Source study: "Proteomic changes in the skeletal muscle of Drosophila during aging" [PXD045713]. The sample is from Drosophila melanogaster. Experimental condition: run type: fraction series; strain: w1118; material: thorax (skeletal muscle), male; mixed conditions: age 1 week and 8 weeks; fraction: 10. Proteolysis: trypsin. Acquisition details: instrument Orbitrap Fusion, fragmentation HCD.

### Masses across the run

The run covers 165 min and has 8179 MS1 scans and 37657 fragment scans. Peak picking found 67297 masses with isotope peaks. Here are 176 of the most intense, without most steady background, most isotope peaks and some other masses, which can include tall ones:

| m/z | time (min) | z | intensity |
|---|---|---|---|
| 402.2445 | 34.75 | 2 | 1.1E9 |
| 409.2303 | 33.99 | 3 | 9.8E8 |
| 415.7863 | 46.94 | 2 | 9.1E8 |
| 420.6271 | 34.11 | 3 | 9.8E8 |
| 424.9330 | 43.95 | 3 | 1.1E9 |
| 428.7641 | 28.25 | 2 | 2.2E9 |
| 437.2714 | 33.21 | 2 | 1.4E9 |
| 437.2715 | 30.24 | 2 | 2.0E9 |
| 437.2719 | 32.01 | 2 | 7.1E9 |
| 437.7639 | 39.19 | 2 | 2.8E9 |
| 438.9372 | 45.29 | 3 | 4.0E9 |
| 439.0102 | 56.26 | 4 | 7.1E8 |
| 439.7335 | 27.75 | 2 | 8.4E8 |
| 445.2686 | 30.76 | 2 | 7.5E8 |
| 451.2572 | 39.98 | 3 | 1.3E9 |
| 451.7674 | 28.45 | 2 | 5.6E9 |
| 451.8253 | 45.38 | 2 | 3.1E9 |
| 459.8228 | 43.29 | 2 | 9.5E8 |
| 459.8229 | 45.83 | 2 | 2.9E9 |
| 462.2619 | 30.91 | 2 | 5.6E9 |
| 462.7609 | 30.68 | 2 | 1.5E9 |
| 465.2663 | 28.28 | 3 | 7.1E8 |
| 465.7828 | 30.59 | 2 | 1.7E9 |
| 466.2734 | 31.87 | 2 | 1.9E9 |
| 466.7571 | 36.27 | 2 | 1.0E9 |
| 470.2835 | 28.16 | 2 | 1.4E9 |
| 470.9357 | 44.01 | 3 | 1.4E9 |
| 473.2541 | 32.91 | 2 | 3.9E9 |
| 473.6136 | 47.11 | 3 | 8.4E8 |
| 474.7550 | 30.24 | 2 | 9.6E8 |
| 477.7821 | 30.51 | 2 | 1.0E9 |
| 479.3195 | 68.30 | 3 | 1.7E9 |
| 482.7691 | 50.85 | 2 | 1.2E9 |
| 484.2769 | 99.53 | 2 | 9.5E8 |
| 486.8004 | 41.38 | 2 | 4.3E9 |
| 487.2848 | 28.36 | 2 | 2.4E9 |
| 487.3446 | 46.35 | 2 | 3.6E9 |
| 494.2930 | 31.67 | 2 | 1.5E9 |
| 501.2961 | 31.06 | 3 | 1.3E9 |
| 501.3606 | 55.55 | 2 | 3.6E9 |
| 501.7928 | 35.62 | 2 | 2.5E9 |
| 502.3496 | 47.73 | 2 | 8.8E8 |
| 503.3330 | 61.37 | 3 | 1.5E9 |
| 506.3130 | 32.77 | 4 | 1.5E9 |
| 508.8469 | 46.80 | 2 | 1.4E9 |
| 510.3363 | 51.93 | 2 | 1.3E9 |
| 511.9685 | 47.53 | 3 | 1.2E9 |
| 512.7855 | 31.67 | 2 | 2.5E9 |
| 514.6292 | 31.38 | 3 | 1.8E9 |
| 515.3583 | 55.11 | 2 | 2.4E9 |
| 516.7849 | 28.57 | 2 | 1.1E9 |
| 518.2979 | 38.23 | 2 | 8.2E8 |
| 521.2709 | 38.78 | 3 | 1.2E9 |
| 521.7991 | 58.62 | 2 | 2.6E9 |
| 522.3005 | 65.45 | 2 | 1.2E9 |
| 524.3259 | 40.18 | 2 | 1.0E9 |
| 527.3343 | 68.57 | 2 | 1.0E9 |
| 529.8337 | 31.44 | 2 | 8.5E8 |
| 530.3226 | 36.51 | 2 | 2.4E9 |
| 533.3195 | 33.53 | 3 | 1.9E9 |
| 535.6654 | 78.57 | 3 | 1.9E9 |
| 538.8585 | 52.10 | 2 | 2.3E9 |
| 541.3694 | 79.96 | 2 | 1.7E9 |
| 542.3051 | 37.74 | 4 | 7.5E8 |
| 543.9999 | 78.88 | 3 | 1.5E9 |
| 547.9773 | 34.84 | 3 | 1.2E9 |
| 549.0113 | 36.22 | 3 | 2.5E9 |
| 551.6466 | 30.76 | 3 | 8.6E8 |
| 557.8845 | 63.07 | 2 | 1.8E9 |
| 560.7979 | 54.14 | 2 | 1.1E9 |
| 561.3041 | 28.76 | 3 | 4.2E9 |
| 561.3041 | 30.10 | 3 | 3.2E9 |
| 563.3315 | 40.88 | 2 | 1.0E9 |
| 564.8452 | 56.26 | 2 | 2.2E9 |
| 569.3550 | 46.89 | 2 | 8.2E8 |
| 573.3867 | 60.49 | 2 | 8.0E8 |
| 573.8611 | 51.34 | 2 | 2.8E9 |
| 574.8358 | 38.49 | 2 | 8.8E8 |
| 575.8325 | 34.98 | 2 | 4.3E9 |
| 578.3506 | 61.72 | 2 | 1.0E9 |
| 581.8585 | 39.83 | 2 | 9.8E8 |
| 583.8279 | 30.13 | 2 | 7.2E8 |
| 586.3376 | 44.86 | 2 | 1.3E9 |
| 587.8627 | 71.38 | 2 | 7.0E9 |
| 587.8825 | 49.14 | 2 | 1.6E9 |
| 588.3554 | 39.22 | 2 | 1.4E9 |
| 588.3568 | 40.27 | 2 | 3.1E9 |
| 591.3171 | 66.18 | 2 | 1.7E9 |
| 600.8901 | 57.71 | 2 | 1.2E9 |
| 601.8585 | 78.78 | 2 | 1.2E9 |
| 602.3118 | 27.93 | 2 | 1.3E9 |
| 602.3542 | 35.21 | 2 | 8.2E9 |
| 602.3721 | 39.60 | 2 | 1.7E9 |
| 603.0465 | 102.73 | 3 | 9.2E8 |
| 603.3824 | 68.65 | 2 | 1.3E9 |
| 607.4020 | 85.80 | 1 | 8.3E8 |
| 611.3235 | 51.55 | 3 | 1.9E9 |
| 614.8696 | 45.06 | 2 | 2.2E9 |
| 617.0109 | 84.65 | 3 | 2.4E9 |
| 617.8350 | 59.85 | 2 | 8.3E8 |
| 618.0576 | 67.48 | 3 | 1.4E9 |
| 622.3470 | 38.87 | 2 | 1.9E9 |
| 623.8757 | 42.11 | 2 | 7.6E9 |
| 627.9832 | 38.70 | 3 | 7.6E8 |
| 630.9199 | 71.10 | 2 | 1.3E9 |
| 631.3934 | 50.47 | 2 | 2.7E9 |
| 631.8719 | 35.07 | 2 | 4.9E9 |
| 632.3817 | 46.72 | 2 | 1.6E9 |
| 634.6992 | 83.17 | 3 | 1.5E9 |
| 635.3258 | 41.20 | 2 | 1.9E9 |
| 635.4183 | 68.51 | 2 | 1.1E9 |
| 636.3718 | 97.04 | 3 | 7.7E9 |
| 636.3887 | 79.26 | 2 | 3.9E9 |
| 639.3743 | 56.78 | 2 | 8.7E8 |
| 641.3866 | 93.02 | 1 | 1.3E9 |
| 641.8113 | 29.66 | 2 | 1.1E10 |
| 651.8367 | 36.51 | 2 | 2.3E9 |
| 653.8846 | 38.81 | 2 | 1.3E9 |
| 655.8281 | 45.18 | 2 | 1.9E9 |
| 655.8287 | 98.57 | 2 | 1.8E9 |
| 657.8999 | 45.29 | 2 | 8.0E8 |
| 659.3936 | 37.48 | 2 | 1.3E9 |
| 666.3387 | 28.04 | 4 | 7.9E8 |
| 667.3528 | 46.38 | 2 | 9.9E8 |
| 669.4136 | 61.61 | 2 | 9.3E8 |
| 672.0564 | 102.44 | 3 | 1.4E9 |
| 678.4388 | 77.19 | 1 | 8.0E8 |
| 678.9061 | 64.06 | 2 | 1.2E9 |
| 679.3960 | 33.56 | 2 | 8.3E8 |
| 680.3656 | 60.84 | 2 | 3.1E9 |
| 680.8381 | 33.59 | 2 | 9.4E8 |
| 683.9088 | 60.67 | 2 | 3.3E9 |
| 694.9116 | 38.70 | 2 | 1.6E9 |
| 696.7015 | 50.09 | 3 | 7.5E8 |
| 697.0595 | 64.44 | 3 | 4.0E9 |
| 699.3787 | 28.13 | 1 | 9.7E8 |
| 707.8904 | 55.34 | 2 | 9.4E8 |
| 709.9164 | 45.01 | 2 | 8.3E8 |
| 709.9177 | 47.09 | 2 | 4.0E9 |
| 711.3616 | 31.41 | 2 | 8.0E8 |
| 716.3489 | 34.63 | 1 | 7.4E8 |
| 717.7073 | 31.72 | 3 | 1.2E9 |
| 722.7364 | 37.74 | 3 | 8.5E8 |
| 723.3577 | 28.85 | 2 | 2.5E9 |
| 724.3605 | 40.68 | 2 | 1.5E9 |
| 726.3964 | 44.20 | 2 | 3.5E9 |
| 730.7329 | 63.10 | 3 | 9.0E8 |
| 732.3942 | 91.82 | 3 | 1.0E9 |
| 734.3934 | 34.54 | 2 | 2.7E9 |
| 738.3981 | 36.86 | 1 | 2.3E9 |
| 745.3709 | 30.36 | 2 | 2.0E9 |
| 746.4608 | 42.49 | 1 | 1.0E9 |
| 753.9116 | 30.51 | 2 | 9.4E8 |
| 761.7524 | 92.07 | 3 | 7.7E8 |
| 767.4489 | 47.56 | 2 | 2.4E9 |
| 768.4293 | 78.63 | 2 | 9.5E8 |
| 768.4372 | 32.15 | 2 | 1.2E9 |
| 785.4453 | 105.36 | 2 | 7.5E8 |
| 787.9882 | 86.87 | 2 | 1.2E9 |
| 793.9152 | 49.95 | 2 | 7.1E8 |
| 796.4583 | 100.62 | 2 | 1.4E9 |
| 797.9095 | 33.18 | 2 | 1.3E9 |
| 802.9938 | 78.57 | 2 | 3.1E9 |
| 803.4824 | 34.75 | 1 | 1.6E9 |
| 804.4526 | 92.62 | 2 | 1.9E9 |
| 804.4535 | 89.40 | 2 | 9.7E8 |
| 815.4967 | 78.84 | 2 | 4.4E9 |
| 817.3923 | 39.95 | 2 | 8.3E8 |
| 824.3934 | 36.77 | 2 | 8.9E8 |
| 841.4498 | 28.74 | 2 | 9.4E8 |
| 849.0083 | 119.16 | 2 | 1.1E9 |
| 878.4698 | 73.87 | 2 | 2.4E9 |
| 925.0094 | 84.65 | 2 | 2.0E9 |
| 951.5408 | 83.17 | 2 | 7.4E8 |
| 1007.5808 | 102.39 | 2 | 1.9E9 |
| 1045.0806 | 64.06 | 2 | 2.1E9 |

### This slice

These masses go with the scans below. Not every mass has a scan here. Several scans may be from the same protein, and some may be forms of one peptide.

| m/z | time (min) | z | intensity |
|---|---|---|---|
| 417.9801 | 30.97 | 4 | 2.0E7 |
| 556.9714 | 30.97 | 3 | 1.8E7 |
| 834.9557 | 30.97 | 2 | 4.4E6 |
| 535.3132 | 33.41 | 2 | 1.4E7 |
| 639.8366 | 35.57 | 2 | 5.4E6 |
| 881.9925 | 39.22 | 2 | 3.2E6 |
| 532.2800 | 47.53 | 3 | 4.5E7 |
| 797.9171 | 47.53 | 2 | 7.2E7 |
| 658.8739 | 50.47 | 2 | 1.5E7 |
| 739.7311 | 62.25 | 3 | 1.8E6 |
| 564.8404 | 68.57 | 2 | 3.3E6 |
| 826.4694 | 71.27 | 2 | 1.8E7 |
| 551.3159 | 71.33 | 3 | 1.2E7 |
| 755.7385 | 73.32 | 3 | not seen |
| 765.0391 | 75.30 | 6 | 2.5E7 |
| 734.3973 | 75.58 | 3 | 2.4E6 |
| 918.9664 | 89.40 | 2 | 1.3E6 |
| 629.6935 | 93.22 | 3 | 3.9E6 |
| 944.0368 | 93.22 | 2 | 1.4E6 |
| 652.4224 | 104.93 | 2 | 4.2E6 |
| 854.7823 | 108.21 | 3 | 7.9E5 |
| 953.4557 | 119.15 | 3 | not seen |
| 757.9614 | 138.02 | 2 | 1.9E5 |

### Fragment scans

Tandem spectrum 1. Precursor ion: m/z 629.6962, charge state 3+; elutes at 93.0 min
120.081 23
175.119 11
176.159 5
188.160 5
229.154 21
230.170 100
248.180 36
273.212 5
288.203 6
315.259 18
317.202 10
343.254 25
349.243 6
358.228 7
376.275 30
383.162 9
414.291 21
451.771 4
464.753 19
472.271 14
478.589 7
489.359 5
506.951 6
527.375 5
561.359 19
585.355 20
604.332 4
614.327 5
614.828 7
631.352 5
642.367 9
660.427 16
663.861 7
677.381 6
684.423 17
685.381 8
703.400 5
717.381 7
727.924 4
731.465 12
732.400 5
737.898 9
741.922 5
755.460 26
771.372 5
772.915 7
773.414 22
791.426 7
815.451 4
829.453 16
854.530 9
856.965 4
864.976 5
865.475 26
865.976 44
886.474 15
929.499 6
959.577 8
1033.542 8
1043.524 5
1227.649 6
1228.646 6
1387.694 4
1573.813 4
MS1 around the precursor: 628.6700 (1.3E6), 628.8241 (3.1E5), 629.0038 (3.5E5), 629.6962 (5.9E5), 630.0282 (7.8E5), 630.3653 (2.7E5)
Annotated peaks:
* 175.119 = y1
* 631.352 = y6
* 732.400 = y7
* 829.453 = y8
* 886.474 = y9
* 1033.542 = y10
* 358.228 = b1
* 472.271 = b2
* 585.355 = b3
* 684.423 = b4
* 755.460 = b5
* 854.530 = b6
* 614.327 = y6-NH3
* 120.081 = immonium F
* 230.170 = intact tag
Possible peptides:
1. [TMT6plex]-QNLVAVFGPTSNLAAR - confident

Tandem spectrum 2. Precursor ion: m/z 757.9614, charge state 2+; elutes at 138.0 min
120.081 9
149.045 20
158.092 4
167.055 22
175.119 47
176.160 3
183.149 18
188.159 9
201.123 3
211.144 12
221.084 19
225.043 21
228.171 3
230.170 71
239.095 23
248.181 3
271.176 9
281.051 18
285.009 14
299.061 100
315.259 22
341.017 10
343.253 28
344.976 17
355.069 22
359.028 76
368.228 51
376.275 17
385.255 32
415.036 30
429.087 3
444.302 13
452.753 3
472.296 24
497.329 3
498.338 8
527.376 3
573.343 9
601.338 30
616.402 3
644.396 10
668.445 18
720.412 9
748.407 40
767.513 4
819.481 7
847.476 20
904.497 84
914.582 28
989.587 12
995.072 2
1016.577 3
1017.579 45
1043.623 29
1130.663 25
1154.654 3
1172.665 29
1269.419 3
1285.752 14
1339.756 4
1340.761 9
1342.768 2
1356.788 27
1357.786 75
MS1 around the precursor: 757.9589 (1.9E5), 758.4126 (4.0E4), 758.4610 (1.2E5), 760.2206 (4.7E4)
Annotated peaks:
* 175.119 = y1
* 385.255 = y3
* 498.338 = y4
* 668.445 = y6
* 767.513 = y7
* 914.582 = y8
* 1043.623 = y9
* 1172.665 = y10
* 343.253 = b1
* 472.296 = b2
* 601.338 = b3
* 748.407 = b4
* 847.476 = b5
* 904.497 = b6
* 1017.579 = b7
* 1130.663 = b8
* 158.092 = y1-NH3
* 271.176 = y2-NH3
* 368.228 = y3-NH3
* 1154.654 = y10-H2O
* 315.259 = a1
* 444.302 = a2
* 573.343 = a3
* 720.412 = a4
* 819.481 = a5
* 989.587 = a7
* 183.149 = internal-IP-CO
* 211.144 = internal-IP
* 120.081 = immonium F
* 230.170 = intact tag
Possible peptides:
1. [TMT6plex]-LEEFVGLIPLR - confident

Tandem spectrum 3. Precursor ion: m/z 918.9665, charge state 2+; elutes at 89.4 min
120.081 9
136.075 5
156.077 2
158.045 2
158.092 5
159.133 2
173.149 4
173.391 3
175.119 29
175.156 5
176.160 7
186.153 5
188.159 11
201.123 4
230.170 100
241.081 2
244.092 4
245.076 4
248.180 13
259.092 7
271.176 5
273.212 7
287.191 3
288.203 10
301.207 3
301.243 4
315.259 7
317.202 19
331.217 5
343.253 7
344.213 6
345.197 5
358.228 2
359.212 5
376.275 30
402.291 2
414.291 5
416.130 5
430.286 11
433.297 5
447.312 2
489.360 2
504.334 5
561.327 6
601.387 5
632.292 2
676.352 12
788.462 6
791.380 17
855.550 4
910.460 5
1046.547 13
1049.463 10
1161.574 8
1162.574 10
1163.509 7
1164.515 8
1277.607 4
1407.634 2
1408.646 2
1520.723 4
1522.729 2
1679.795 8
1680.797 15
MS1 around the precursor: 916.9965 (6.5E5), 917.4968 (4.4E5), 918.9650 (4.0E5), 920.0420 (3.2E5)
Annotated peaks:
* 175.119 = y1
* 288.203 = y2
* 788.462 = y7
* 1046.547 = y9
* 1161.574 = y10
* 1407.634 = y12
* 1520.723 = y13
* 317.202 = b1
* 430.286 = b2
* 561.327 = b3
* 676.352 = b4
* 791.380 = b5
* 1049.463 = b7
* 1163.509 = b8
* 158.092 = y1-NH3
* 271.176 = y2-NH3
* 402.291 = a2
* 230.170 = intact tag
* 1162.574 = y10 M+1
* 1164.515 = b8 M+1
* 1408.646 = y12 M+1
Possible peptides:
1. [TMT6plex]-SLMDDEENVSSLLR - confident

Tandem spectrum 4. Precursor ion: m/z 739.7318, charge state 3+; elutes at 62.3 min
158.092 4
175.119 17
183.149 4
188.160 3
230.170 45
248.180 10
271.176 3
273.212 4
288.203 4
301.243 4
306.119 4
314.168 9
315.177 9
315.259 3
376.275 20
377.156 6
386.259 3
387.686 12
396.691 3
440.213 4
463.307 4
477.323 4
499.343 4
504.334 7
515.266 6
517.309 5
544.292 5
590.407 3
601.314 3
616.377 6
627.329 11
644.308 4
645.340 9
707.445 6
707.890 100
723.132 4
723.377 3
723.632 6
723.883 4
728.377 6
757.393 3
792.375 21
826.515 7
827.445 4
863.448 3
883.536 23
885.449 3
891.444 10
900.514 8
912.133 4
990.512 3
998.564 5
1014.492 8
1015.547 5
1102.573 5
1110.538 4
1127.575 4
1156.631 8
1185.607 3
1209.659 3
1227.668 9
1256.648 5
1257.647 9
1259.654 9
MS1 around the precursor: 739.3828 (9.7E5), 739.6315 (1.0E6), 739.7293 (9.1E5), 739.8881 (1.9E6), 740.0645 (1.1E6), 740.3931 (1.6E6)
Annotated peaks:
* 175.119 = y1
* 288.203 = y2
* 517.309 = y4
* 616.377 = y5
* 826.515 = y7
* 883.536 = y8
* 998.564 = y9
* 1156.631 = y11
* 1227.668 = y12
* 544.292 = b3
* 645.340 = b4
* 792.375 = b5
* 891.444 = b6
* 990.512 = b7
* 158.092 = y1-NH3
* 271.176 = y2-NH3
* 1209.659 = y12-H2O
* 627.329 = b4-H2O
* 728.377 = b5-CH4SO
* 827.445 = b6-CH4SO
* 863.448 = a6
* 230.170 = intact tag
Possible peptides:
1. [TMT6plex]-EGQTM[Oxidation]VVAGTDGPIVTQIR - confident

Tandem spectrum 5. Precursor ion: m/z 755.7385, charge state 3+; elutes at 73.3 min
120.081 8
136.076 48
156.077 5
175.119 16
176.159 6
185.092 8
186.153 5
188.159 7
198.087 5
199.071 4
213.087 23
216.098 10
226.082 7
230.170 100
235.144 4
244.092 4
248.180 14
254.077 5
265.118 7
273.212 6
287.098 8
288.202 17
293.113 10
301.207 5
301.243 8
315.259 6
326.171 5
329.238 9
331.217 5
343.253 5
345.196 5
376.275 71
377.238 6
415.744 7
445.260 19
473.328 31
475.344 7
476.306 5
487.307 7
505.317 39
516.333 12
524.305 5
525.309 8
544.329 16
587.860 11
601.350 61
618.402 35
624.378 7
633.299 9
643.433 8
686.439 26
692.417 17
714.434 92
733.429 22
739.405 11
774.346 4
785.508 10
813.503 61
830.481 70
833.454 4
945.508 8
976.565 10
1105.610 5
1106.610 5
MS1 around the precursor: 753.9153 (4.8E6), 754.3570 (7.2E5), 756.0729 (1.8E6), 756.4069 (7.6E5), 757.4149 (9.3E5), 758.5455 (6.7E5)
Annotated peaks:
* 376.275 = y1
* 505.317 = y2
* 618.402 = y3
* 733.429 = y4
* 830.481 = y5
* 415.744 = y5²⁺
* 945.508 = y6
* 331.217 = b1
* 445.260 = b2
* 544.329 = b3
* 601.350 = b4
* 714.434 = b5
* 813.503 = b6
* 976.565 = b7
* 1105.610 = b8
* 487.307 = y2-H2O
* 516.333 = a3
* 686.439 = a5
* 785.508 = a6
* 185.092 = internal-DP-CO
* 198.087 = internal-NT-H2O
* 213.087 = internal-DP
* 216.098 = internal-NT
* 226.082 = internal-EN-H2O
* 244.092 = internal-EN
* 265.118 = internal-YE-CO
* 293.113 = internal-YE
* 326.171 = internal-PDL
* 136.076 = immonium Y
* 230.170 = intact tag
* 1106.610 = b8 M+1
Possible peptides:
1. [TMT6plex]-TNVGLVYENTDPDLEK[TMT6plex] - confident

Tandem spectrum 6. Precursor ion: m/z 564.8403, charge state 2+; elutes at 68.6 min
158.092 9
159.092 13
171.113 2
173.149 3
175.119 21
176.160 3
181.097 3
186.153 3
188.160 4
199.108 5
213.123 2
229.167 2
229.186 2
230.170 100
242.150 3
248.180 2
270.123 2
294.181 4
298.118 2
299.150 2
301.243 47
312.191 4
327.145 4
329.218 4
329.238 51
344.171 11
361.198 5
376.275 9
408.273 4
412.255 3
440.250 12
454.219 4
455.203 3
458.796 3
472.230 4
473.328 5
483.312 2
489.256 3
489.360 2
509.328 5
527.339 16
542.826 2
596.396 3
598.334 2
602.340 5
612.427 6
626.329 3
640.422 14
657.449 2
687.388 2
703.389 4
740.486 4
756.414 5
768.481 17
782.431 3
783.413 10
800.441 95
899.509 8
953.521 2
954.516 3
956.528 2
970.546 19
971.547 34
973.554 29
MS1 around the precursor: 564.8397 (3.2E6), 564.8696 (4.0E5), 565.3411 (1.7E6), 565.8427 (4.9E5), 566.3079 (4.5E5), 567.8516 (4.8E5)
Annotated peaks:
* 175.119 = y1
* 361.198 = y2
* 489.256 = y3
* 602.340 = y4
* 703.389 = y5
* 800.441 = y6
* 329.238 = b1
* 527.339 = b3
* 640.422 = b4
* 768.481 = b5
* 158.092 = y1-NH3
* 344.171 = y2-NH3
* 472.230 = y3-NH3
* 782.431 = y6-H2O
* 783.413 = y6-NH3
* 509.328 = b3-H2O
* 301.243 = a1
* 612.427 = a4
* 740.486 = a5
* 171.113 = internal-PT-CO
* 181.097 = internal-PT-H2O
* 199.108 = internal-PT
* 242.150 = internal-LQ
* 294.181 = internal-PTL-H2O
* 312.191 = internal-PTL
* 440.250 = internal-PTLQ
* 626.329 = internal-PTLQW
* 159.092 = immonium W
* 230.170 = intact tag
Possible peptides:
1. [TMT6plex]-VPTLQWR - confident

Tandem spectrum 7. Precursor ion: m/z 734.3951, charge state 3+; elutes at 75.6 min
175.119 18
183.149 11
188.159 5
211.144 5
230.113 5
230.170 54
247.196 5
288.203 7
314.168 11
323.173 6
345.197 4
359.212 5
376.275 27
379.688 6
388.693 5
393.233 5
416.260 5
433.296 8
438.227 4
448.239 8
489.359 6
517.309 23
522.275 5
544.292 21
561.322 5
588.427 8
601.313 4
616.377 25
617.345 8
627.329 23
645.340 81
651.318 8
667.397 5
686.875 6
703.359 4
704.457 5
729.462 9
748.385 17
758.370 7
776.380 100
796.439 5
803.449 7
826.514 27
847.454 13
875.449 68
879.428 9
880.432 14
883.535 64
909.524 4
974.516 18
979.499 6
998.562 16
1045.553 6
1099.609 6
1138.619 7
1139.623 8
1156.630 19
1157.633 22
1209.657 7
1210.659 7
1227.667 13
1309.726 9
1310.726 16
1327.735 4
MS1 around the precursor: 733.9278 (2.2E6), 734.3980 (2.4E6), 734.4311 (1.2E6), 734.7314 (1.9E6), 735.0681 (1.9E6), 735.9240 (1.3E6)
Against scan 4, this peptide measures about 16.01 Da lighter. The peaks in common include scan 4's y2, y4, y5, y7, y8, y9, y11 and y12. Shifted by that mass: that scan's b5 to 776.380, b6 to 875.449, b7 to 974.516.
Annotated peaks:
* 175.119 = y1
* 288.203 = y2
* 416.260 = y3
* 517.309 = y4
* 616.377 = y5
* 729.462 = y6
* 826.514 = y7
* 883.535 = y8
* 998.562 = y9
* 1099.609 = y10
* 1156.630 = y11
* 1227.667 = y12
* 359.212 = b1
* 544.292 = b3
* 645.340 = b4
* 776.380 = b5
* 875.449 = b6
* 974.516 = b7
* 1045.553 = b8
* 1138.619 = y11-H2O
* 1209.657 = y12-H2O
* 627.329 = b4-H2O
* 758.370 = b5-H2O
* 617.345 = a4
* 748.385 = a5
* 847.454 = a6
* 183.149 = internal-PI-CO
* 211.144 = internal-PI
* 230.113 = internal-QT
* 230.170 = intact tag
* 1139.623 = y11-H2O M+1
* 1157.633 = y11 M+1
* 1210.659 = y12-H2O M+1
Possible peptides:
1. [TMT6plex]-EGQTMVVAGTDGPIVTQIR - confident

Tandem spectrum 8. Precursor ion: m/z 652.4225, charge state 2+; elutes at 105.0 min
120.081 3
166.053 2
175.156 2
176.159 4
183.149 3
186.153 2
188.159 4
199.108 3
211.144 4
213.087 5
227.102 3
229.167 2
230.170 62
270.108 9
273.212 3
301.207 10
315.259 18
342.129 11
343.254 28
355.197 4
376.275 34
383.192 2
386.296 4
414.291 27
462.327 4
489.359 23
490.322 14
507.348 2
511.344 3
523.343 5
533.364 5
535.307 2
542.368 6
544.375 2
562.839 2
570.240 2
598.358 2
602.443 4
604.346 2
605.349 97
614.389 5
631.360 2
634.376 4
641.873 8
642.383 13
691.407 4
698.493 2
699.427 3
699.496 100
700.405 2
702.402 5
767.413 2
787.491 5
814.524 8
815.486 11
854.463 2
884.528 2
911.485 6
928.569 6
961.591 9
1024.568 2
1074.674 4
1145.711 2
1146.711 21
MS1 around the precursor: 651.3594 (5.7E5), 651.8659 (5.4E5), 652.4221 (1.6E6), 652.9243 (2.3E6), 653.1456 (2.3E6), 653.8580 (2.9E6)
Annotated peaks:
* 376.275 = y1
* 489.359 = y2
* 602.443 = y3
* 699.496 = y4
* 814.524 = y5
* 961.591 = y6
* 343.254 = b1
* 490.322 = b2
* 605.349 = b3
* 702.402 = b4
* 815.486 = b5
* 928.569 = b6
* 315.259 = a1
* 462.327 = a2
* 787.491 = a5
* 183.149 = internal-PI-CO
* 211.144 = internal-PI
* 213.087 = internal-DP
* 120.081 = immonium F
* 230.170 = intact tag
Possible peptides:
1. [TMT6plex]-LFDPIIK[TMT6plex] - confident

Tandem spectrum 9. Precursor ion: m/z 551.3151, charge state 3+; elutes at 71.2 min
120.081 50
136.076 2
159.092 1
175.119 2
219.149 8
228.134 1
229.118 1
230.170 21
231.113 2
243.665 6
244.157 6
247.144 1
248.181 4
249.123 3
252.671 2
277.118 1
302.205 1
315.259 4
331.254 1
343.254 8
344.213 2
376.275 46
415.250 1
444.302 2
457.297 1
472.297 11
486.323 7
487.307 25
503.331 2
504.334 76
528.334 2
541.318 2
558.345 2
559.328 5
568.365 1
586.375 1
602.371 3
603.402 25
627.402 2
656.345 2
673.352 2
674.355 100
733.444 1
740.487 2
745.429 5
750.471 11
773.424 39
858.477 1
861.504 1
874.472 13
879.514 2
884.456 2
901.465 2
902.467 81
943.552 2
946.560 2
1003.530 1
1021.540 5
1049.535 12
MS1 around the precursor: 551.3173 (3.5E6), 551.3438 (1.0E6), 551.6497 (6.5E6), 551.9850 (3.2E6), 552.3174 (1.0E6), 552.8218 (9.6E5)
Annotated peaks:
* 376.275 = y1
* 504.334 = y2
* 252.671 = y2²⁺
* 603.402 = y3
* 302.205 = y3²⁺
* 750.471 = y4
* 879.514 = y5
* 343.254 = b1
* 472.297 = b2
* 559.328 = b3
* 674.355 = b4
* 773.424 = b5
* 902.467 = b6
* 1049.535 = b7
* 486.323 = y2-H2O
* 487.307 = y2-NH3
* 244.157 = y2-NH3²⁺
* 586.375 = y3-NH3
* 733.444 = y4-NH3
* 861.504 = y5-H2O
* 541.318 = b3-H2O
* 656.345 = b4-H2O
* 884.456 = b6-H2O
* 315.259 = a1
* 444.302 = a2
* 745.429 = a5
* 874.472 = a6
* 1021.540 = a7
* 219.149 = internal-FV-CO
* 228.134 = internal-VQ
* 229.118 = internal-VE
* 247.144 = internal-FV
* 249.123 = internal-EF-CO
* 277.118 = internal-EF
* 120.081 = immonium F
* 230.170 = intact tag
Possible peptides:
1. [TMT6plex]-IESDVEFVQK[TMT6plex] - confident

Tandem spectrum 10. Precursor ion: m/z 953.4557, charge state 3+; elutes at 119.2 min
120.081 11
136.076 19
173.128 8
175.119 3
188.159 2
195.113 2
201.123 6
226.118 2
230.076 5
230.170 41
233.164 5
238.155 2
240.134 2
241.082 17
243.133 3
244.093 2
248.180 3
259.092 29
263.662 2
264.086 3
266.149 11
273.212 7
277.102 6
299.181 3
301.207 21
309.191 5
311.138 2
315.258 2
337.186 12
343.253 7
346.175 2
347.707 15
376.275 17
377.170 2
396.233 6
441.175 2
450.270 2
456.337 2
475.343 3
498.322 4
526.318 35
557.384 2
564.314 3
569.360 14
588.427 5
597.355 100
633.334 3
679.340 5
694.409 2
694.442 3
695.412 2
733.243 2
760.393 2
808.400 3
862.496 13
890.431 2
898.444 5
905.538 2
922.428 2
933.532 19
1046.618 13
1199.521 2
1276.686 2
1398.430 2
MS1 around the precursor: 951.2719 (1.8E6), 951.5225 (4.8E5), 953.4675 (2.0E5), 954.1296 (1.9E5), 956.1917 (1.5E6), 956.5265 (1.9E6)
Annotated peaks:
* 277.102 = y2
* 301.207 = b1
* 526.318 = b3
* 597.355 = b4
* 694.409 = b5
* 862.496 = b7
* 933.532 = b8
* 1046.618 = b9
* 259.092 = y2-H2O
* 273.212 = a1
* 498.322 = a3
* 569.360 = a4
* 905.538 = a8
* 173.128 = internal-SI-CO
* 195.113 = internal-PP
* 201.123 = internal-SI
* 226.118 = internal-PQ
* 230.076 = internal-ND
* 240.134 = internal-PAA
* 243.133 = internal-IE
* 244.093 = internal-NE
* 266.149 = internal-APP
* 311.138 = internal-YF
* 337.186 = internal-APPA
* 441.175 = internal-NYY
* 450.270 = internal-PPAAI
* 564.314 = internal-PPAAIN
* 120.081 = immonium F
* 136.076 = immonium Y
* 230.170 = intact tag
Possible peptides:
1. [TMT6plex]-APQAPPAAINDNENYYFLYSIEE - probable

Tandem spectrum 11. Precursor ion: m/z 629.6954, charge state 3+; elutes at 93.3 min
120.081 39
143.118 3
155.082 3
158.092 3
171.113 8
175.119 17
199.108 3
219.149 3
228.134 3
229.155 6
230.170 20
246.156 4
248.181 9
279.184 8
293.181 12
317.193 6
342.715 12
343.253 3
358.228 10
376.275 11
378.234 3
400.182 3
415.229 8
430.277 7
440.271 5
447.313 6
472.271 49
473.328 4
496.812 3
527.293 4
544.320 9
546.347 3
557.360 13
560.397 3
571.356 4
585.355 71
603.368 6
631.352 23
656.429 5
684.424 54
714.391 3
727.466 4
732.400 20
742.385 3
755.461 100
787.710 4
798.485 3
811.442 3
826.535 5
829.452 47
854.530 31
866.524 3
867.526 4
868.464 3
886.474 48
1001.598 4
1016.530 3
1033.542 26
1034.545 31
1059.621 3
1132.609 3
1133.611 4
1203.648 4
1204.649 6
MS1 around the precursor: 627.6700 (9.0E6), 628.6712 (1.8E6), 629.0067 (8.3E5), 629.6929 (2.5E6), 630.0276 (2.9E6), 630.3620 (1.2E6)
Same precursor as scan 1 and at about the same time. Recurring here: that scan's b5, b6, y1, y6, y7, y8, y9 and y10.
Annotated peaks:
* 175.119 = y1
* 246.156 = y2
* 317.193 = y3
* 430.277 = y4
* 544.320 = y5
* 631.352 = y6
* 732.400 = y7
* 829.452 = y8
* 415.229 = y8²⁺
* 886.474 = y9
* 1033.542 = y10
* 1132.609 = y11
* 1203.648 = y12
* 358.228 = b1
* 472.271 = b2
* 585.355 = b3
* 684.424 = b4
* 755.461 = b5
* 854.530 = b6
* 1001.598 = b7
* 158.092 = y1-NH3
* 527.293 = y5-NH3
* 714.391 = y7-H2O
* 811.442 = y8-H2O
* 868.464 = y9-H2O
* 557.360 = a3
* 656.429 = a4
* 727.466 = a5
* 826.535 = a6
* 143.118 = internal-VA-CO
* 155.082 = internal-GP
* 171.113 = internal-VA
* 199.108 = internal-PT
* 228.134 = internal-NL
* 400.182 = internal-PTSN
* 120.081 = immonium F
* 230.170 = intact tag
* 1034.545 = y10 M+1
* 1133.611 = y11 M+1
* 1204.649 = y12 M+1
Possible peptides:
1. [TMT6plex]-QNLVAVFGPTSNLAAR - confident

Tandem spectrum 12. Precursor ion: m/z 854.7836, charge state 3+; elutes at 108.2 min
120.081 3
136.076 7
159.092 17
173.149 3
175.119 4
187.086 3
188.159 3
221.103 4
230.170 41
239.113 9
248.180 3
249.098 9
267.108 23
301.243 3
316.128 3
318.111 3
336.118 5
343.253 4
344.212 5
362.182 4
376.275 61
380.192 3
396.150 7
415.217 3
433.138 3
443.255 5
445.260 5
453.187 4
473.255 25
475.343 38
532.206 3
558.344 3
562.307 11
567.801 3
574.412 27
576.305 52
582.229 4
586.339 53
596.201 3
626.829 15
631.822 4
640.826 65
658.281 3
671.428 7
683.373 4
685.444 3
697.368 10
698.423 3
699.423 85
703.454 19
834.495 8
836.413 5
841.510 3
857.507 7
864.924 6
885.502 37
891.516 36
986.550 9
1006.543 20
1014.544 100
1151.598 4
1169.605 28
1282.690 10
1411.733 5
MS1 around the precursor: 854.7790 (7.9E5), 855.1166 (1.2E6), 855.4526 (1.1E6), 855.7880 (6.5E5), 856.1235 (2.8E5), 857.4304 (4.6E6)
Annotated peaks:
* 376.275 = y1
* 475.343 = y2
* 574.412 = y3
* 703.454 = y4
* 834.495 = y5
* 891.516 = y6
* 1006.543 = y7
* 1169.605 = y8
* 1282.690 = y9
* 1411.733 = y10
* 344.212 = b1
* 473.255 = b2
* 586.339 = b3
* 699.423 = b4
* 885.502 = b5
* 1014.544 = b6
* 1151.598 = b7
* 576.305 = b7²⁺
* 640.826 = b8²⁺
* 697.368 = b9²⁺
* 836.413 = b11²⁺
* 864.924 = b12²⁺
* 685.444 = y4-H2O
* 631.822 = b8-H2O²⁺
* 445.260 = a2
* 558.344 = a3
* 671.428 = a4
* 857.507 = a5
* 986.550 = a6
* 239.113 = internal-EH-CO
* 249.098 = internal-EH-H2O
* 267.108 = internal-EH
* 316.128 = internal-WE
* 318.111 = internal-GME
* 336.118 = internal-YDG
* 362.182 = internal-HEI-H2O
* 380.192 = internal-HEI
* 396.150 = internal-EHE
* 433.138 = internal-DGME
* 453.187 = internal-WEH
* 582.229 = internal-WEHE
* 136.076 = immonium Y
* 159.092 = immonium W
* 230.170 = intact tag
Possible peptides:
1. [TMT6plex]-NELIWEHEIYDGMEVVK[TMT6plex] - confident

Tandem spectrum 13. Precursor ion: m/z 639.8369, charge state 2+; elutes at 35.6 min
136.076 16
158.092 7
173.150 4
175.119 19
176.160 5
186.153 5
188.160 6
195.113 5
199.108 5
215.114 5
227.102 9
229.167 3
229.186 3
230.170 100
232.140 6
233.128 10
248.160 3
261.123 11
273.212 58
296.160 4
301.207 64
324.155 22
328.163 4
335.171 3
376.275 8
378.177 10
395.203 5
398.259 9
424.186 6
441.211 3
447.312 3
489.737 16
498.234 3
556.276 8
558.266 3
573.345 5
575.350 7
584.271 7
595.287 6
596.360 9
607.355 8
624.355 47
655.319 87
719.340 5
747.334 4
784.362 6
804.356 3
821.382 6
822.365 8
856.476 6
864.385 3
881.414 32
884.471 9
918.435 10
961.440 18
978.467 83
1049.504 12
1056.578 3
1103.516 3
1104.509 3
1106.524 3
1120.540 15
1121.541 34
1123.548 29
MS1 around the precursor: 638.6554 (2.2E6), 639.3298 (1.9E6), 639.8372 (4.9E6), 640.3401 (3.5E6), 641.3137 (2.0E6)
Annotated peaks:
* 175.119 = y1
* 232.140 = y2
* 395.203 = y3
* 558.266 = y4
* 655.319 = y5
* 328.163 = y5²⁺
* 784.362 = y6
* 881.414 = y7
* 441.211 = y7²⁺
* 978.467 = y8
* 489.737 = y8²⁺
* 301.207 = b1
* 398.259 = b2
* 624.355 = b4
* 884.471 = b6
* 158.092 = y1-NH3
* 215.114 = y2-NH3
* 378.177 = y3-NH3
* 864.385 = y7-NH3
* 961.440 = y8-NH3
* 273.212 = a1
* 596.360 = a4
* 856.476 = a6
* 195.113 = internal-PP
* 199.108 = internal-PE-CO
* 227.102 = internal-PE
* 233.128 = internal-PY-CO
* 261.123 = internal-PY
* 324.155 = internal-PPE
* 424.186 = internal-PYY
* 584.271 = internal-PPEPY
* 747.334 = internal-PPEPYY
* 136.076 = immonium Y
* 230.170 = intact tag
Possible peptides:
1. [TMT6plex]-APPEPYYGR - confident

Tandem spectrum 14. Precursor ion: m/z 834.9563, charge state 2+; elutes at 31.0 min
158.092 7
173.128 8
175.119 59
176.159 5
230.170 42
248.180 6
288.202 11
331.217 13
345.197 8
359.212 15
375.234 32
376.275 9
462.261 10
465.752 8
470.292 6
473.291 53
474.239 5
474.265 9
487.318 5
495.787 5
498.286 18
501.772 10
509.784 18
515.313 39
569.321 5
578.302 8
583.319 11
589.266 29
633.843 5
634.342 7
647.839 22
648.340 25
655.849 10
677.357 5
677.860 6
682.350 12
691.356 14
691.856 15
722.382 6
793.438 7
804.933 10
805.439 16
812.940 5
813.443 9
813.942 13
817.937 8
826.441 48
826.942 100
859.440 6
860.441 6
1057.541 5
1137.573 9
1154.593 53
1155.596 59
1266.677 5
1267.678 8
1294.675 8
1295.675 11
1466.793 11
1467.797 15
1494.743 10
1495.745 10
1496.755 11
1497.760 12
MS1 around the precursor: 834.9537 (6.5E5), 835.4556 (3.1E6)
Annotated peaks:
* 175.119 = y1
* 288.202 = y2
* 375.234 = y3
* 722.382 = y6
* 859.440 = y7
* 1057.541 = y9
* 1154.593 = y10
* 655.849 = y11²⁺
* 359.212 = b1
* 515.313 = b2
* 474.265 = b6²⁺
* 509.784 = b7²⁺
* 583.319 = b8²⁺
* 1294.675 = b9
* 647.839 = b9²⁺
* 691.356 = b10²⁺
* 158.092 = y1-NH3
* 1137.573 = y10-NH3
* 498.286 = b2-NH3
* 793.438 = b5-NH3
* 465.752 = b6-NH3²⁺
* 682.350 = b10-H2O²⁺
* 331.217 = a1
* 487.318 = a2
* 1266.677 = a9
* 826.441 = precursor-NH3²⁺
* 230.170 = intact tag
* 648.340 = b9²⁺ M+1
* 691.856 = b10²⁺ M+1
* 860.441 = y7 M+1
* 1155.596 = y10 M+1
* 1295.675 = b9 M+1
Possible peptides:
1. [TMT6plex]-ERPPTHAFESIR - confident

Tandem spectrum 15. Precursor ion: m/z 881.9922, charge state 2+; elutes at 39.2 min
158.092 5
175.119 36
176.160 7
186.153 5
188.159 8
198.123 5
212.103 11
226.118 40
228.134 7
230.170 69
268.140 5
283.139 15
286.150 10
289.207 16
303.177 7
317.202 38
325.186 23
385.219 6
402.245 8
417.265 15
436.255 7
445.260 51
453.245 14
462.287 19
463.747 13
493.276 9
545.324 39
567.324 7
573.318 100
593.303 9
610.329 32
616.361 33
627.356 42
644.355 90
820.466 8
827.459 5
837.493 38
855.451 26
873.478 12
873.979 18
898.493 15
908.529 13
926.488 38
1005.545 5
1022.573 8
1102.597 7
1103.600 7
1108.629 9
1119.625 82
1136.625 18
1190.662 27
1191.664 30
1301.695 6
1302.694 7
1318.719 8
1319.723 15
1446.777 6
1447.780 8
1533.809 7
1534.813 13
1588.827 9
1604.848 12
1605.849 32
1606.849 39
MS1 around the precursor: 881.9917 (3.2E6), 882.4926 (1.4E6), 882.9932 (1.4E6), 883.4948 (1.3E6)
Annotated peaks:
* 175.119 = y1
* 303.177 = y2
* 402.245 = y3
* 627.356 = y5
* 837.493 = y7
* 908.529 = y8
* 1022.573 = y9
* 1119.625 = y10
* 1190.662 = y11
* 1318.719 = y12
* 1446.777 = y13
* 317.202 = b1
* 445.260 = b2
* 573.318 = b3
* 644.355 = b4
* 855.451 = b6
* 926.488 = b7
* 1136.625 = b9
* 158.092 = y1-NH3
* 286.150 = y2-NH3
* 385.219 = y3-NH3
* 610.329 = y5-NH3
* 820.466 = y7-NH3
* 1102.597 = y10-NH3
* 1301.695 = y12-NH3
* 289.207 = a1
* 417.265 = a2
* 545.324 = a3
* 616.361 = a4
* 827.459 = a6
* 898.493 = a7
* 1108.629 = a9
* 873.478 = precursor-NH3²⁺
* 198.123 = internal-PQ-CO
* 212.103 = internal-PN
* 226.118 = internal-PQ
* 228.134 = internal-QV
* 283.139 = internal-APN
* 325.186 = internal-PQV
* 436.255 = internal-PLPQ
* 453.245 = internal-PQVQ
* 493.276 = internal-PNAPL
* 230.170 = intact tag
* 873.979 = precursor-NH3²⁺ M+1
* 1103.600 = y10-NH3 M+1
* 1191.664 = y11 M+1
* 1302.694 = y12-NH3 M+1
* 1447.780 = y13 M+1
Possible peptides:
1. [TMT6plex]-SQQAPNAPLPQVQR - confident

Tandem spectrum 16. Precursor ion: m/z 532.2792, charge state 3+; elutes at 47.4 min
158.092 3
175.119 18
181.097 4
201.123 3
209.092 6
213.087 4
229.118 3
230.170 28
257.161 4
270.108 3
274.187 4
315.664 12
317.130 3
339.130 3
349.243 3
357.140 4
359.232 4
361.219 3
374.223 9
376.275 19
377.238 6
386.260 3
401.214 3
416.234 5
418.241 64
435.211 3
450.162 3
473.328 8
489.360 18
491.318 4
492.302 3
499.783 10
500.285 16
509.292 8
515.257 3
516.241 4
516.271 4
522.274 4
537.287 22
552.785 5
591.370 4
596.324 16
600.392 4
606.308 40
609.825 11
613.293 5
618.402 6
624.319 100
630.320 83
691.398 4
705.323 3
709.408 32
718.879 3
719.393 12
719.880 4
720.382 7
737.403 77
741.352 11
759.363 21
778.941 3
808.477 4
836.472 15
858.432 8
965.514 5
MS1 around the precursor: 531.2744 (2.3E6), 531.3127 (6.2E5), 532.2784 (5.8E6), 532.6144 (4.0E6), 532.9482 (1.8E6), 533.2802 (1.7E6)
Annotated peaks:
* 175.119 = y1
* 274.187 = y2
* 361.219 = y3
* 418.241 = y4
* 630.320 = y6
* 315.664 = y6²⁺
* 759.363 = y7
* 858.432 = y8
* 374.223 = b2
* 537.287 = b3
* 624.319 = b4
* 737.403 = b5
* 836.472 = b6
* 965.514 = b7
* 158.092 = y1-NH3
* 257.161 = y2-NH3
* 401.214 = y4-NH3
* 515.257 = y5-H2O
* 516.241 = y5-NH3
* 613.293 = y6-NH3
* 741.352 = y7-H2O
* 606.308 = b4-H2O
* 719.393 = b5-H2O
* 509.292 = a3
* 596.324 = a4
* 709.408 = a5
* 808.477 = a6
* 201.123 = internal-SL
* 213.087 = internal-PD
* 229.118 = internal-VE
* 270.108 = internal-PDG
* 357.140 = internal-PDGS
* 230.170 = intact tag
Possible peptides:
1. [TMT6plex]-GSYSLVEPDGSVR - confident

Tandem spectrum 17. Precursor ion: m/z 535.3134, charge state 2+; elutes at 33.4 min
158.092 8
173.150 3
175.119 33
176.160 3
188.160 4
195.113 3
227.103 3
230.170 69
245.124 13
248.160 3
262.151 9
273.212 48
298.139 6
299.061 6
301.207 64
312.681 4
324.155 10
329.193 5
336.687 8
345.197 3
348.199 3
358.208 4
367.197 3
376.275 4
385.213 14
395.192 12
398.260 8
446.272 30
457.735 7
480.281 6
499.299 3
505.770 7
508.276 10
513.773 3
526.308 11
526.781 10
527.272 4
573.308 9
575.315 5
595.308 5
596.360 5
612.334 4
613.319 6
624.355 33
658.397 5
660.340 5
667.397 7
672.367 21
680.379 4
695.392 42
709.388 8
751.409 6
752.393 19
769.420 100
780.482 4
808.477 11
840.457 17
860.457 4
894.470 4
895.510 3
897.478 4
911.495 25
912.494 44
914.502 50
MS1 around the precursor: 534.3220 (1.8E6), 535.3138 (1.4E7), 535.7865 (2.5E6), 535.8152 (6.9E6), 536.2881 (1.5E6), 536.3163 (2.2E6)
Annotated peaks:
* 175.119 = y1
* 262.151 = y2
* 446.272 = y4
* 575.315 = y5
* 672.367 = y6
* 336.687 = y6²⁺
* 769.420 = y7
* 385.213 = y7²⁺
* 301.207 = b1
* 398.260 = b2
* 624.355 = b4
* 695.392 = b5
* 808.477 = b6
* 895.510 = b7
* 158.092 = y1-NH3
* 245.124 = y2-NH3
* 358.208 = y3-NH3
* 751.409 = y7-H2O
* 752.393 = y7-NH3
* 273.212 = a1
* 596.360 = a4
* 667.397 = a5
* 780.482 = a6
* 526.308 = precursor-H2O²⁺
* 195.113 = internal-PP
* 227.103 = internal-PE
* 298.139 = internal-PEA
* 324.155 = internal-PPE
* 395.192 = internal-PPEA
* 508.276 = internal-PPEAL
* 595.308 = internal-PPEALS
* 230.170 = intact tag
Possible peptides:
1. [TMT6plex]-APPEALSR - confident

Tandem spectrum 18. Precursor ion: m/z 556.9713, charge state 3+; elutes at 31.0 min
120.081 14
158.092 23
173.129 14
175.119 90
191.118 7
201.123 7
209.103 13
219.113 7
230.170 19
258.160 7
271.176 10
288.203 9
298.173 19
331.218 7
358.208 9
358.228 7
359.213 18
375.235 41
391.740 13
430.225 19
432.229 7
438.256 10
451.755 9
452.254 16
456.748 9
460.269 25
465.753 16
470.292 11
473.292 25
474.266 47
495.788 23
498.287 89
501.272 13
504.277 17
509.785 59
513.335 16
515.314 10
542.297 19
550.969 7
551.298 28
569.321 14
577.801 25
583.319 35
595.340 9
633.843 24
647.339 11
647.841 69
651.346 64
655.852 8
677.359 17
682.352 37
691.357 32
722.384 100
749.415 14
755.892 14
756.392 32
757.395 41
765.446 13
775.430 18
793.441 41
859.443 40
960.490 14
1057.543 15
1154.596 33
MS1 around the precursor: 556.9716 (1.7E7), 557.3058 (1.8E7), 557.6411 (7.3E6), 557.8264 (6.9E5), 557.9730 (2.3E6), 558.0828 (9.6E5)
The same neutral mass as scan 14, in a different charge state and at about the same time. Recurring here: that scan's y1, y2, y3, y6, y7, y9, y10 and y11²⁺.
Annotated peaks:
* 175.119 = y1
* 288.203 = y2
* 375.235 = y3
* 504.277 = y4
* 651.346 = y5
* 722.384 = y6
* 859.443 = y7
* 430.225 = y7²⁺
* 960.490 = y8
* 1057.543 = y9
* 1154.596 = y10
* 577.801 = y10²⁺
* 655.852 = y11²⁺
* 359.213 = b1
* 515.314 = b2
* 258.160 = b2²⁺
* 474.266 = b6²⁺
* 509.785 = b7²⁺
* 583.319 = b8²⁺
* 647.841 = b9²⁺
* 691.357 = b10²⁺
* 158.092 = y1-NH3
* 271.176 = y2-NH3
* 358.208 = y3-NH3
* 647.339 = y11-NH3²⁺
* 498.287 = b2-NH3
* 595.340 = b3-NH3
* 298.173 = b3-NH3²⁺
* 793.441 = b5-NH3
* 465.753 = b6-NH3²⁺
* 501.272 = b7-NH3²⁺
* 682.352 = b10-H2O²⁺
* 331.218 = a1
* 550.969 = precursor-H2O³⁺
* 551.298 = precursor-NH3³⁺
* 173.129 = internal-SI-CO
* 191.118 = internal-AF-CO
* 201.123 = internal-SI
* 209.103 = internal-HA
* 219.113 = internal-AF
* 120.081 = immonium F
* 230.170 = intact tag
Possible peptides:
1. [TMT6plex]-ERPPTHAFESIR - confident

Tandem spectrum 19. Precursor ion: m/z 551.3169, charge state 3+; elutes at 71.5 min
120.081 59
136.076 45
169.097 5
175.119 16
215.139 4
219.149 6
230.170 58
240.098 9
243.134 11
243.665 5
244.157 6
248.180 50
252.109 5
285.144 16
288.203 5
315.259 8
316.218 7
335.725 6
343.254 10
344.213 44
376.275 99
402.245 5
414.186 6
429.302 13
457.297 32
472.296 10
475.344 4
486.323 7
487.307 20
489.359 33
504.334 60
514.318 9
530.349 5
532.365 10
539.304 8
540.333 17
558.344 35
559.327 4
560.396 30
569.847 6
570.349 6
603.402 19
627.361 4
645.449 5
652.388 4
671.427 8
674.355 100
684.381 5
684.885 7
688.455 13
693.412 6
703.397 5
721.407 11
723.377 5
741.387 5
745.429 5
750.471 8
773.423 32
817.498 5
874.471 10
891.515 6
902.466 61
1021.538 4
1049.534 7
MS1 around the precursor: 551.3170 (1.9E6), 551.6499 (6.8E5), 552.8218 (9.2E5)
The same precursor as scan 9 and at about the same time. The peaks in common include scan 9's b4, b5, b6, b7, y1, y2, y3 and y4.
Annotated peaks:
* 376.275 = y1
* 504.334 = y2
* 603.402 = y3
* 750.471 = y4
* 343.254 = b1
* 472.296 = b2
* 559.327 = b3
* 674.355 = b4
* 773.423 = b5
* 902.466 = b6
* 1049.534 = b7
* 486.323 = y2-H2O
* 487.307 = y2-NH3
* 244.157 = y2-NH3²⁺
* 315.259 = a1
* 745.429 = a5
* 874.471 = a6
* 1021.538 = a7
* 120.081 = immonium F
* 230.170 = intact tag
Possible peptides:
1. [TMT6plex]-IESDVEFVQK[TMT6plex] - confident

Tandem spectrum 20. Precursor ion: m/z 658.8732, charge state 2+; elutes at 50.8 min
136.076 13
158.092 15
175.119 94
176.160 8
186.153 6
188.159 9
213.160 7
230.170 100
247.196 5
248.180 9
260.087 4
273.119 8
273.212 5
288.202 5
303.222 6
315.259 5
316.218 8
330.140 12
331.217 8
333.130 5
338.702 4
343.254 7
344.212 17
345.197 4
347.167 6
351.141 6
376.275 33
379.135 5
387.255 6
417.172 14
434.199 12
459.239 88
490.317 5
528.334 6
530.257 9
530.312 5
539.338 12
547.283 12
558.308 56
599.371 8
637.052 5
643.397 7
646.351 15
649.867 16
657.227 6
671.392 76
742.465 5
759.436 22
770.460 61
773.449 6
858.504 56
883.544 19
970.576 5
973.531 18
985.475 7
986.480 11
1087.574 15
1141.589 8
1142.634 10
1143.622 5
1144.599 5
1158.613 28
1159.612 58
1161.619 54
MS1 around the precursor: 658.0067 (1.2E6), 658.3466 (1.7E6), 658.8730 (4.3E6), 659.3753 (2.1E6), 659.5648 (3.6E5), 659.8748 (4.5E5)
Annotated peaks:
* 175.119 = y1
* 347.167 = y3
* 434.199 = y4
* 547.283 = y5
* 646.351 = y6
* 759.436 = y7
* 858.504 = y8
* 973.531 = y9
* 344.212 = b1
* 459.239 = b2
* 558.308 = b3
* 671.392 = b4
* 770.460 = b5
* 883.544 = b6
* 970.576 = b7
* 1142.634 = b9
* 158.092 = y1-NH3
* 273.119 = y2-NH3
* 330.140 = y3-NH3
* 417.172 = y4-NH3
* 530.257 = y5-NH3
* 316.218 = a1
* 530.312 = a3
* 643.397 = a4
* 742.465 = a5
* 649.867 = precursor-H2O²⁺
* 213.160 = internal-VI
* 260.087 = internal-SGD
* 230.170 = intact tag
Possible peptides:
1. [TMT6plex]-NDVIVLSGDR - confident

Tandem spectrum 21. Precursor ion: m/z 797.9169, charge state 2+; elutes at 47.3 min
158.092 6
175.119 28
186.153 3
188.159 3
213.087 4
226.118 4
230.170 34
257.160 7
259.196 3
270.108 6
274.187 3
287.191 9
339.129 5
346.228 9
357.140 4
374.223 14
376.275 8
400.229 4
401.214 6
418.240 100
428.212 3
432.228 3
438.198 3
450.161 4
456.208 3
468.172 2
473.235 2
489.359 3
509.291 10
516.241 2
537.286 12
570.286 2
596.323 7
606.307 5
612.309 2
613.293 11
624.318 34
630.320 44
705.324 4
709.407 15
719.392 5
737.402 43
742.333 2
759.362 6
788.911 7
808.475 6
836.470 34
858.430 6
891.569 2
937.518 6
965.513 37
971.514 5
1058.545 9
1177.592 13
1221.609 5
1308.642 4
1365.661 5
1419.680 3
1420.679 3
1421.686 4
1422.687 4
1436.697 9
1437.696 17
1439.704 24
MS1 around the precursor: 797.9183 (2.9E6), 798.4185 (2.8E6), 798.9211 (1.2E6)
Same neutral mass as scan 16, in a different charge state and at about the same time. The peaks in common include that scan's b6, b7, y1, y2, y4, y6, y7 and y8.
Annotated peaks:
* 175.119 = y1
* 274.187 = y2
* 418.240 = y4
* 630.320 = y6
* 759.362 = y7
* 858.430 = y8
* 971.514 = y9
* 1058.545 = y10
* 1221.609 = y11
* 1308.642 = y12
* 287.191 = b1
* 374.223 = b2
* 537.286 = b3
* 624.318 = b4
* 737.402 = b5
* 836.470 = b6
* 965.513 = b7
* 1177.592 = b9
* 158.092 = y1-NH3
* 257.160 = y2-NH3
* 400.229 = y4-H2O
* 401.214 = y4-NH3
* 516.241 = y5-NH3
* 612.309 = y6-H2O
* 613.293 = y6-NH3
* 742.333 = y7-NH3
* 606.307 = b4-H2O
* 719.392 = b5-H2O
* 259.196 = a1
* 346.228 = a2
* 509.291 = a3
* 596.323 = a4
* 709.407 = a5
* 808.475 = a6
* 937.518 = a7
* 788.911 = precursor-H2O²⁺
* 213.087 = internal-PD
* 270.108 = internal-PDG
* 357.140 = internal-PDGS
* 456.208 = internal-PDGSV
* 230.170 = intact tag
Possible peptides:
1. [TMT6plex]-GSYSLVEPDGSVR - confident

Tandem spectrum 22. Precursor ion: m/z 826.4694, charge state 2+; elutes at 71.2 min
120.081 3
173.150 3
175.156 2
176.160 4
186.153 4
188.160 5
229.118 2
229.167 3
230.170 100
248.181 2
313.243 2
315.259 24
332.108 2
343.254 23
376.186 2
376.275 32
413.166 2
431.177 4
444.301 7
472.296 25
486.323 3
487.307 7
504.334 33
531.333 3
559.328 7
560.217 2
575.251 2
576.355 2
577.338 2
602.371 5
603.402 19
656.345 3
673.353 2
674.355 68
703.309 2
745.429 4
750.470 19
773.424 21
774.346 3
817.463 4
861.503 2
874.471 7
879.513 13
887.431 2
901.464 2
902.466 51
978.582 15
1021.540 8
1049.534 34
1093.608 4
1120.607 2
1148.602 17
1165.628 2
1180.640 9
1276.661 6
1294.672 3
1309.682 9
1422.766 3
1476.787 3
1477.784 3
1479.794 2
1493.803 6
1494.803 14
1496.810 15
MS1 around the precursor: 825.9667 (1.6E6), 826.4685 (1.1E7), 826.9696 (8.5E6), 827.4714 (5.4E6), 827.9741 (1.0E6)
Same neutral mass as scan 9, in a different charge state and at about the same time. The peaks in common include scan 9's b5, b6, b7, y1, y2, y3, y4 and y5.
Annotated peaks:
* 376.275 = y1
* 504.334 = y2
* 603.402 = y3
* 750.470 = y4
* 879.513 = y5
* 978.582 = y6
* 1093.608 = y7
* 1180.640 = y8
* 1309.682 = y9
* 343.254 = b1
* 472.296 = b2
* 559.328 = b3
* 674.355 = b4
* 773.424 = b5
* 902.466 = b6
* 1049.534 = b7
* 1148.602 = b8
* 1276.661 = b9
* 486.323 = y2-H2O
* 487.307 = y2-NH3
* 861.503 = y5-H2O
* 656.345 = b4-H2O
* 315.259 = a1
* 444.301 = a2
* 531.333 = a3
* 745.429 = a5
* 874.471 = a6
* 1021.540 = a7
* 1120.607 = a8
* 817.463 = precursor-H2O²⁺
* 229.118 = internal-VE
* 332.108 = internal-ESD
* 376.186 = internal-VEF
* 431.177 = internal-ESDV
* 120.081 = immonium F
* 230.170 = intact tag
Possible peptides:
1. [TMT6plex]-IESDVEFVQK[TMT6plex] - confident

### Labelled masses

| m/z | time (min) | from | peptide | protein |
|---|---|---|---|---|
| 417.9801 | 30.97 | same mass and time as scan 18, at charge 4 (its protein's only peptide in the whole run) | [TMT6plex]-ERPPTHAFESIR | sicily (rests on one peptide) |
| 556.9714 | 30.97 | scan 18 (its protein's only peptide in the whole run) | [TMT6plex]-ERPPTHAFESIR | sicily (rests on one peptide) |
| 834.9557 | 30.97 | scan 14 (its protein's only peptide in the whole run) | [TMT6plex]-ERPPTHAFESIR | sicily (rests on one peptide) |
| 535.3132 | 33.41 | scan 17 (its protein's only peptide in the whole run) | [TMT6plex]-APPEALSR | Pde6 (rests on one peptide) |
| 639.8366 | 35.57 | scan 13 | [TMT6plex]-APPEPYYGR | Uncharacterized protein, isoform E (A0A0B4K709) |
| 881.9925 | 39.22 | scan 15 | [TMT6plex]-SQQAPNAPLPQVQR | WASp |
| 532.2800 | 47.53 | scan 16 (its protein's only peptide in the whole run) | [TMT6plex]-GSYSLVEPDGSVR | Cpr62Bc (rests on one peptide) |
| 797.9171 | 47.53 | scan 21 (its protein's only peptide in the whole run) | [TMT6plex]-GSYSLVEPDGSVR | Cpr62Bc (rests on one peptide) |
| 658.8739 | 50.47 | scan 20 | [TMT6plex]-NDVIVLSGDR | Uncharacterized protein, isoform E (A0A0B4K709) |
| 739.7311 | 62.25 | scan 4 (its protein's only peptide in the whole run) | [TMT6plex]-EGQTM[Oxidation]VVAGTDGPIVTQIR | eIF5B (rests on one peptide) |
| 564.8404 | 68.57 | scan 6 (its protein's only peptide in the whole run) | [TMT6plex]-VPTLQWR | Pk92B-RC (rests on one peptide) |
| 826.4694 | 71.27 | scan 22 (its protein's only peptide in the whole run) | [TMT6plex]-IESDVEFVQK[TMT6plex] | ValRS (rests on one peptide) |
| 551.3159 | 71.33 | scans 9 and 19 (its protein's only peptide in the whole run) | [TMT6plex]-IESDVEFVQK[TMT6plex] | ValRS (rests on one peptide) |
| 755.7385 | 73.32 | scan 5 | [TMT6plex]-TNVGLVYENTDPDLEK[TMT6plex] | Grik |
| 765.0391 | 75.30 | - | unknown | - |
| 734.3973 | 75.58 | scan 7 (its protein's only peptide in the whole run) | [TMT6plex]-EGQTMVVAGTDGPIVTQIR | eIF5B (rests on one peptide) |
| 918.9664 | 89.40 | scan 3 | [TMT6plex]-SLMDDEENVSSLLR | Argk3 |
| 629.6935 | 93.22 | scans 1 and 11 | [TMT6plex]-QNLVAVFGPTSNLAAR | Grik |
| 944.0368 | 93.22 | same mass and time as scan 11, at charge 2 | [TMT6plex]-QNLVAVFGPTSNLAAR | Grik |
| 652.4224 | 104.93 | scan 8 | [TMT6plex]-LFDPIIK[TMT6plex] | Argk3 |
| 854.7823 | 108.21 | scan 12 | [TMT6plex]-NELIWEHEIYDGMEVVK[TMT6plex] | WASp |
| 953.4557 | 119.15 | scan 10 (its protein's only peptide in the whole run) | [TMT6plex]-APQAPPAAINDNENYYFLYSIEE | Oda (rests on one peptide) |
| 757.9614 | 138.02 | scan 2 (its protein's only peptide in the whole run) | [TMT6plex]-LEEFVGLIPLR | Rrp5 (rests on one peptide) |

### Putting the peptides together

- Scans 1, 5 and 11: 2 peptides of Grik, isoform C (Grik, A0A0B4KHJ0). These scans cover residues 34-49 and 92-107 of its 907 residues.
- Scans 3 and 8: 2 peptides of arginine kinase (Argk3, Q9VF23). These scans cover residues 104-117 and 172-178 of its 457 residues.
- Scans 12 and 15: 2 peptides of RE12101p (WASp, Q9VAT0). These scans cover residues 88-104 and 156-169 of its 527 residues.
- Scans 13 and 20: 2 peptides of Uncharacterized protein, isoform E (CG13818, A0A0B4K709). These scans cover residues 77-85 and 437-446 of its 755 residues.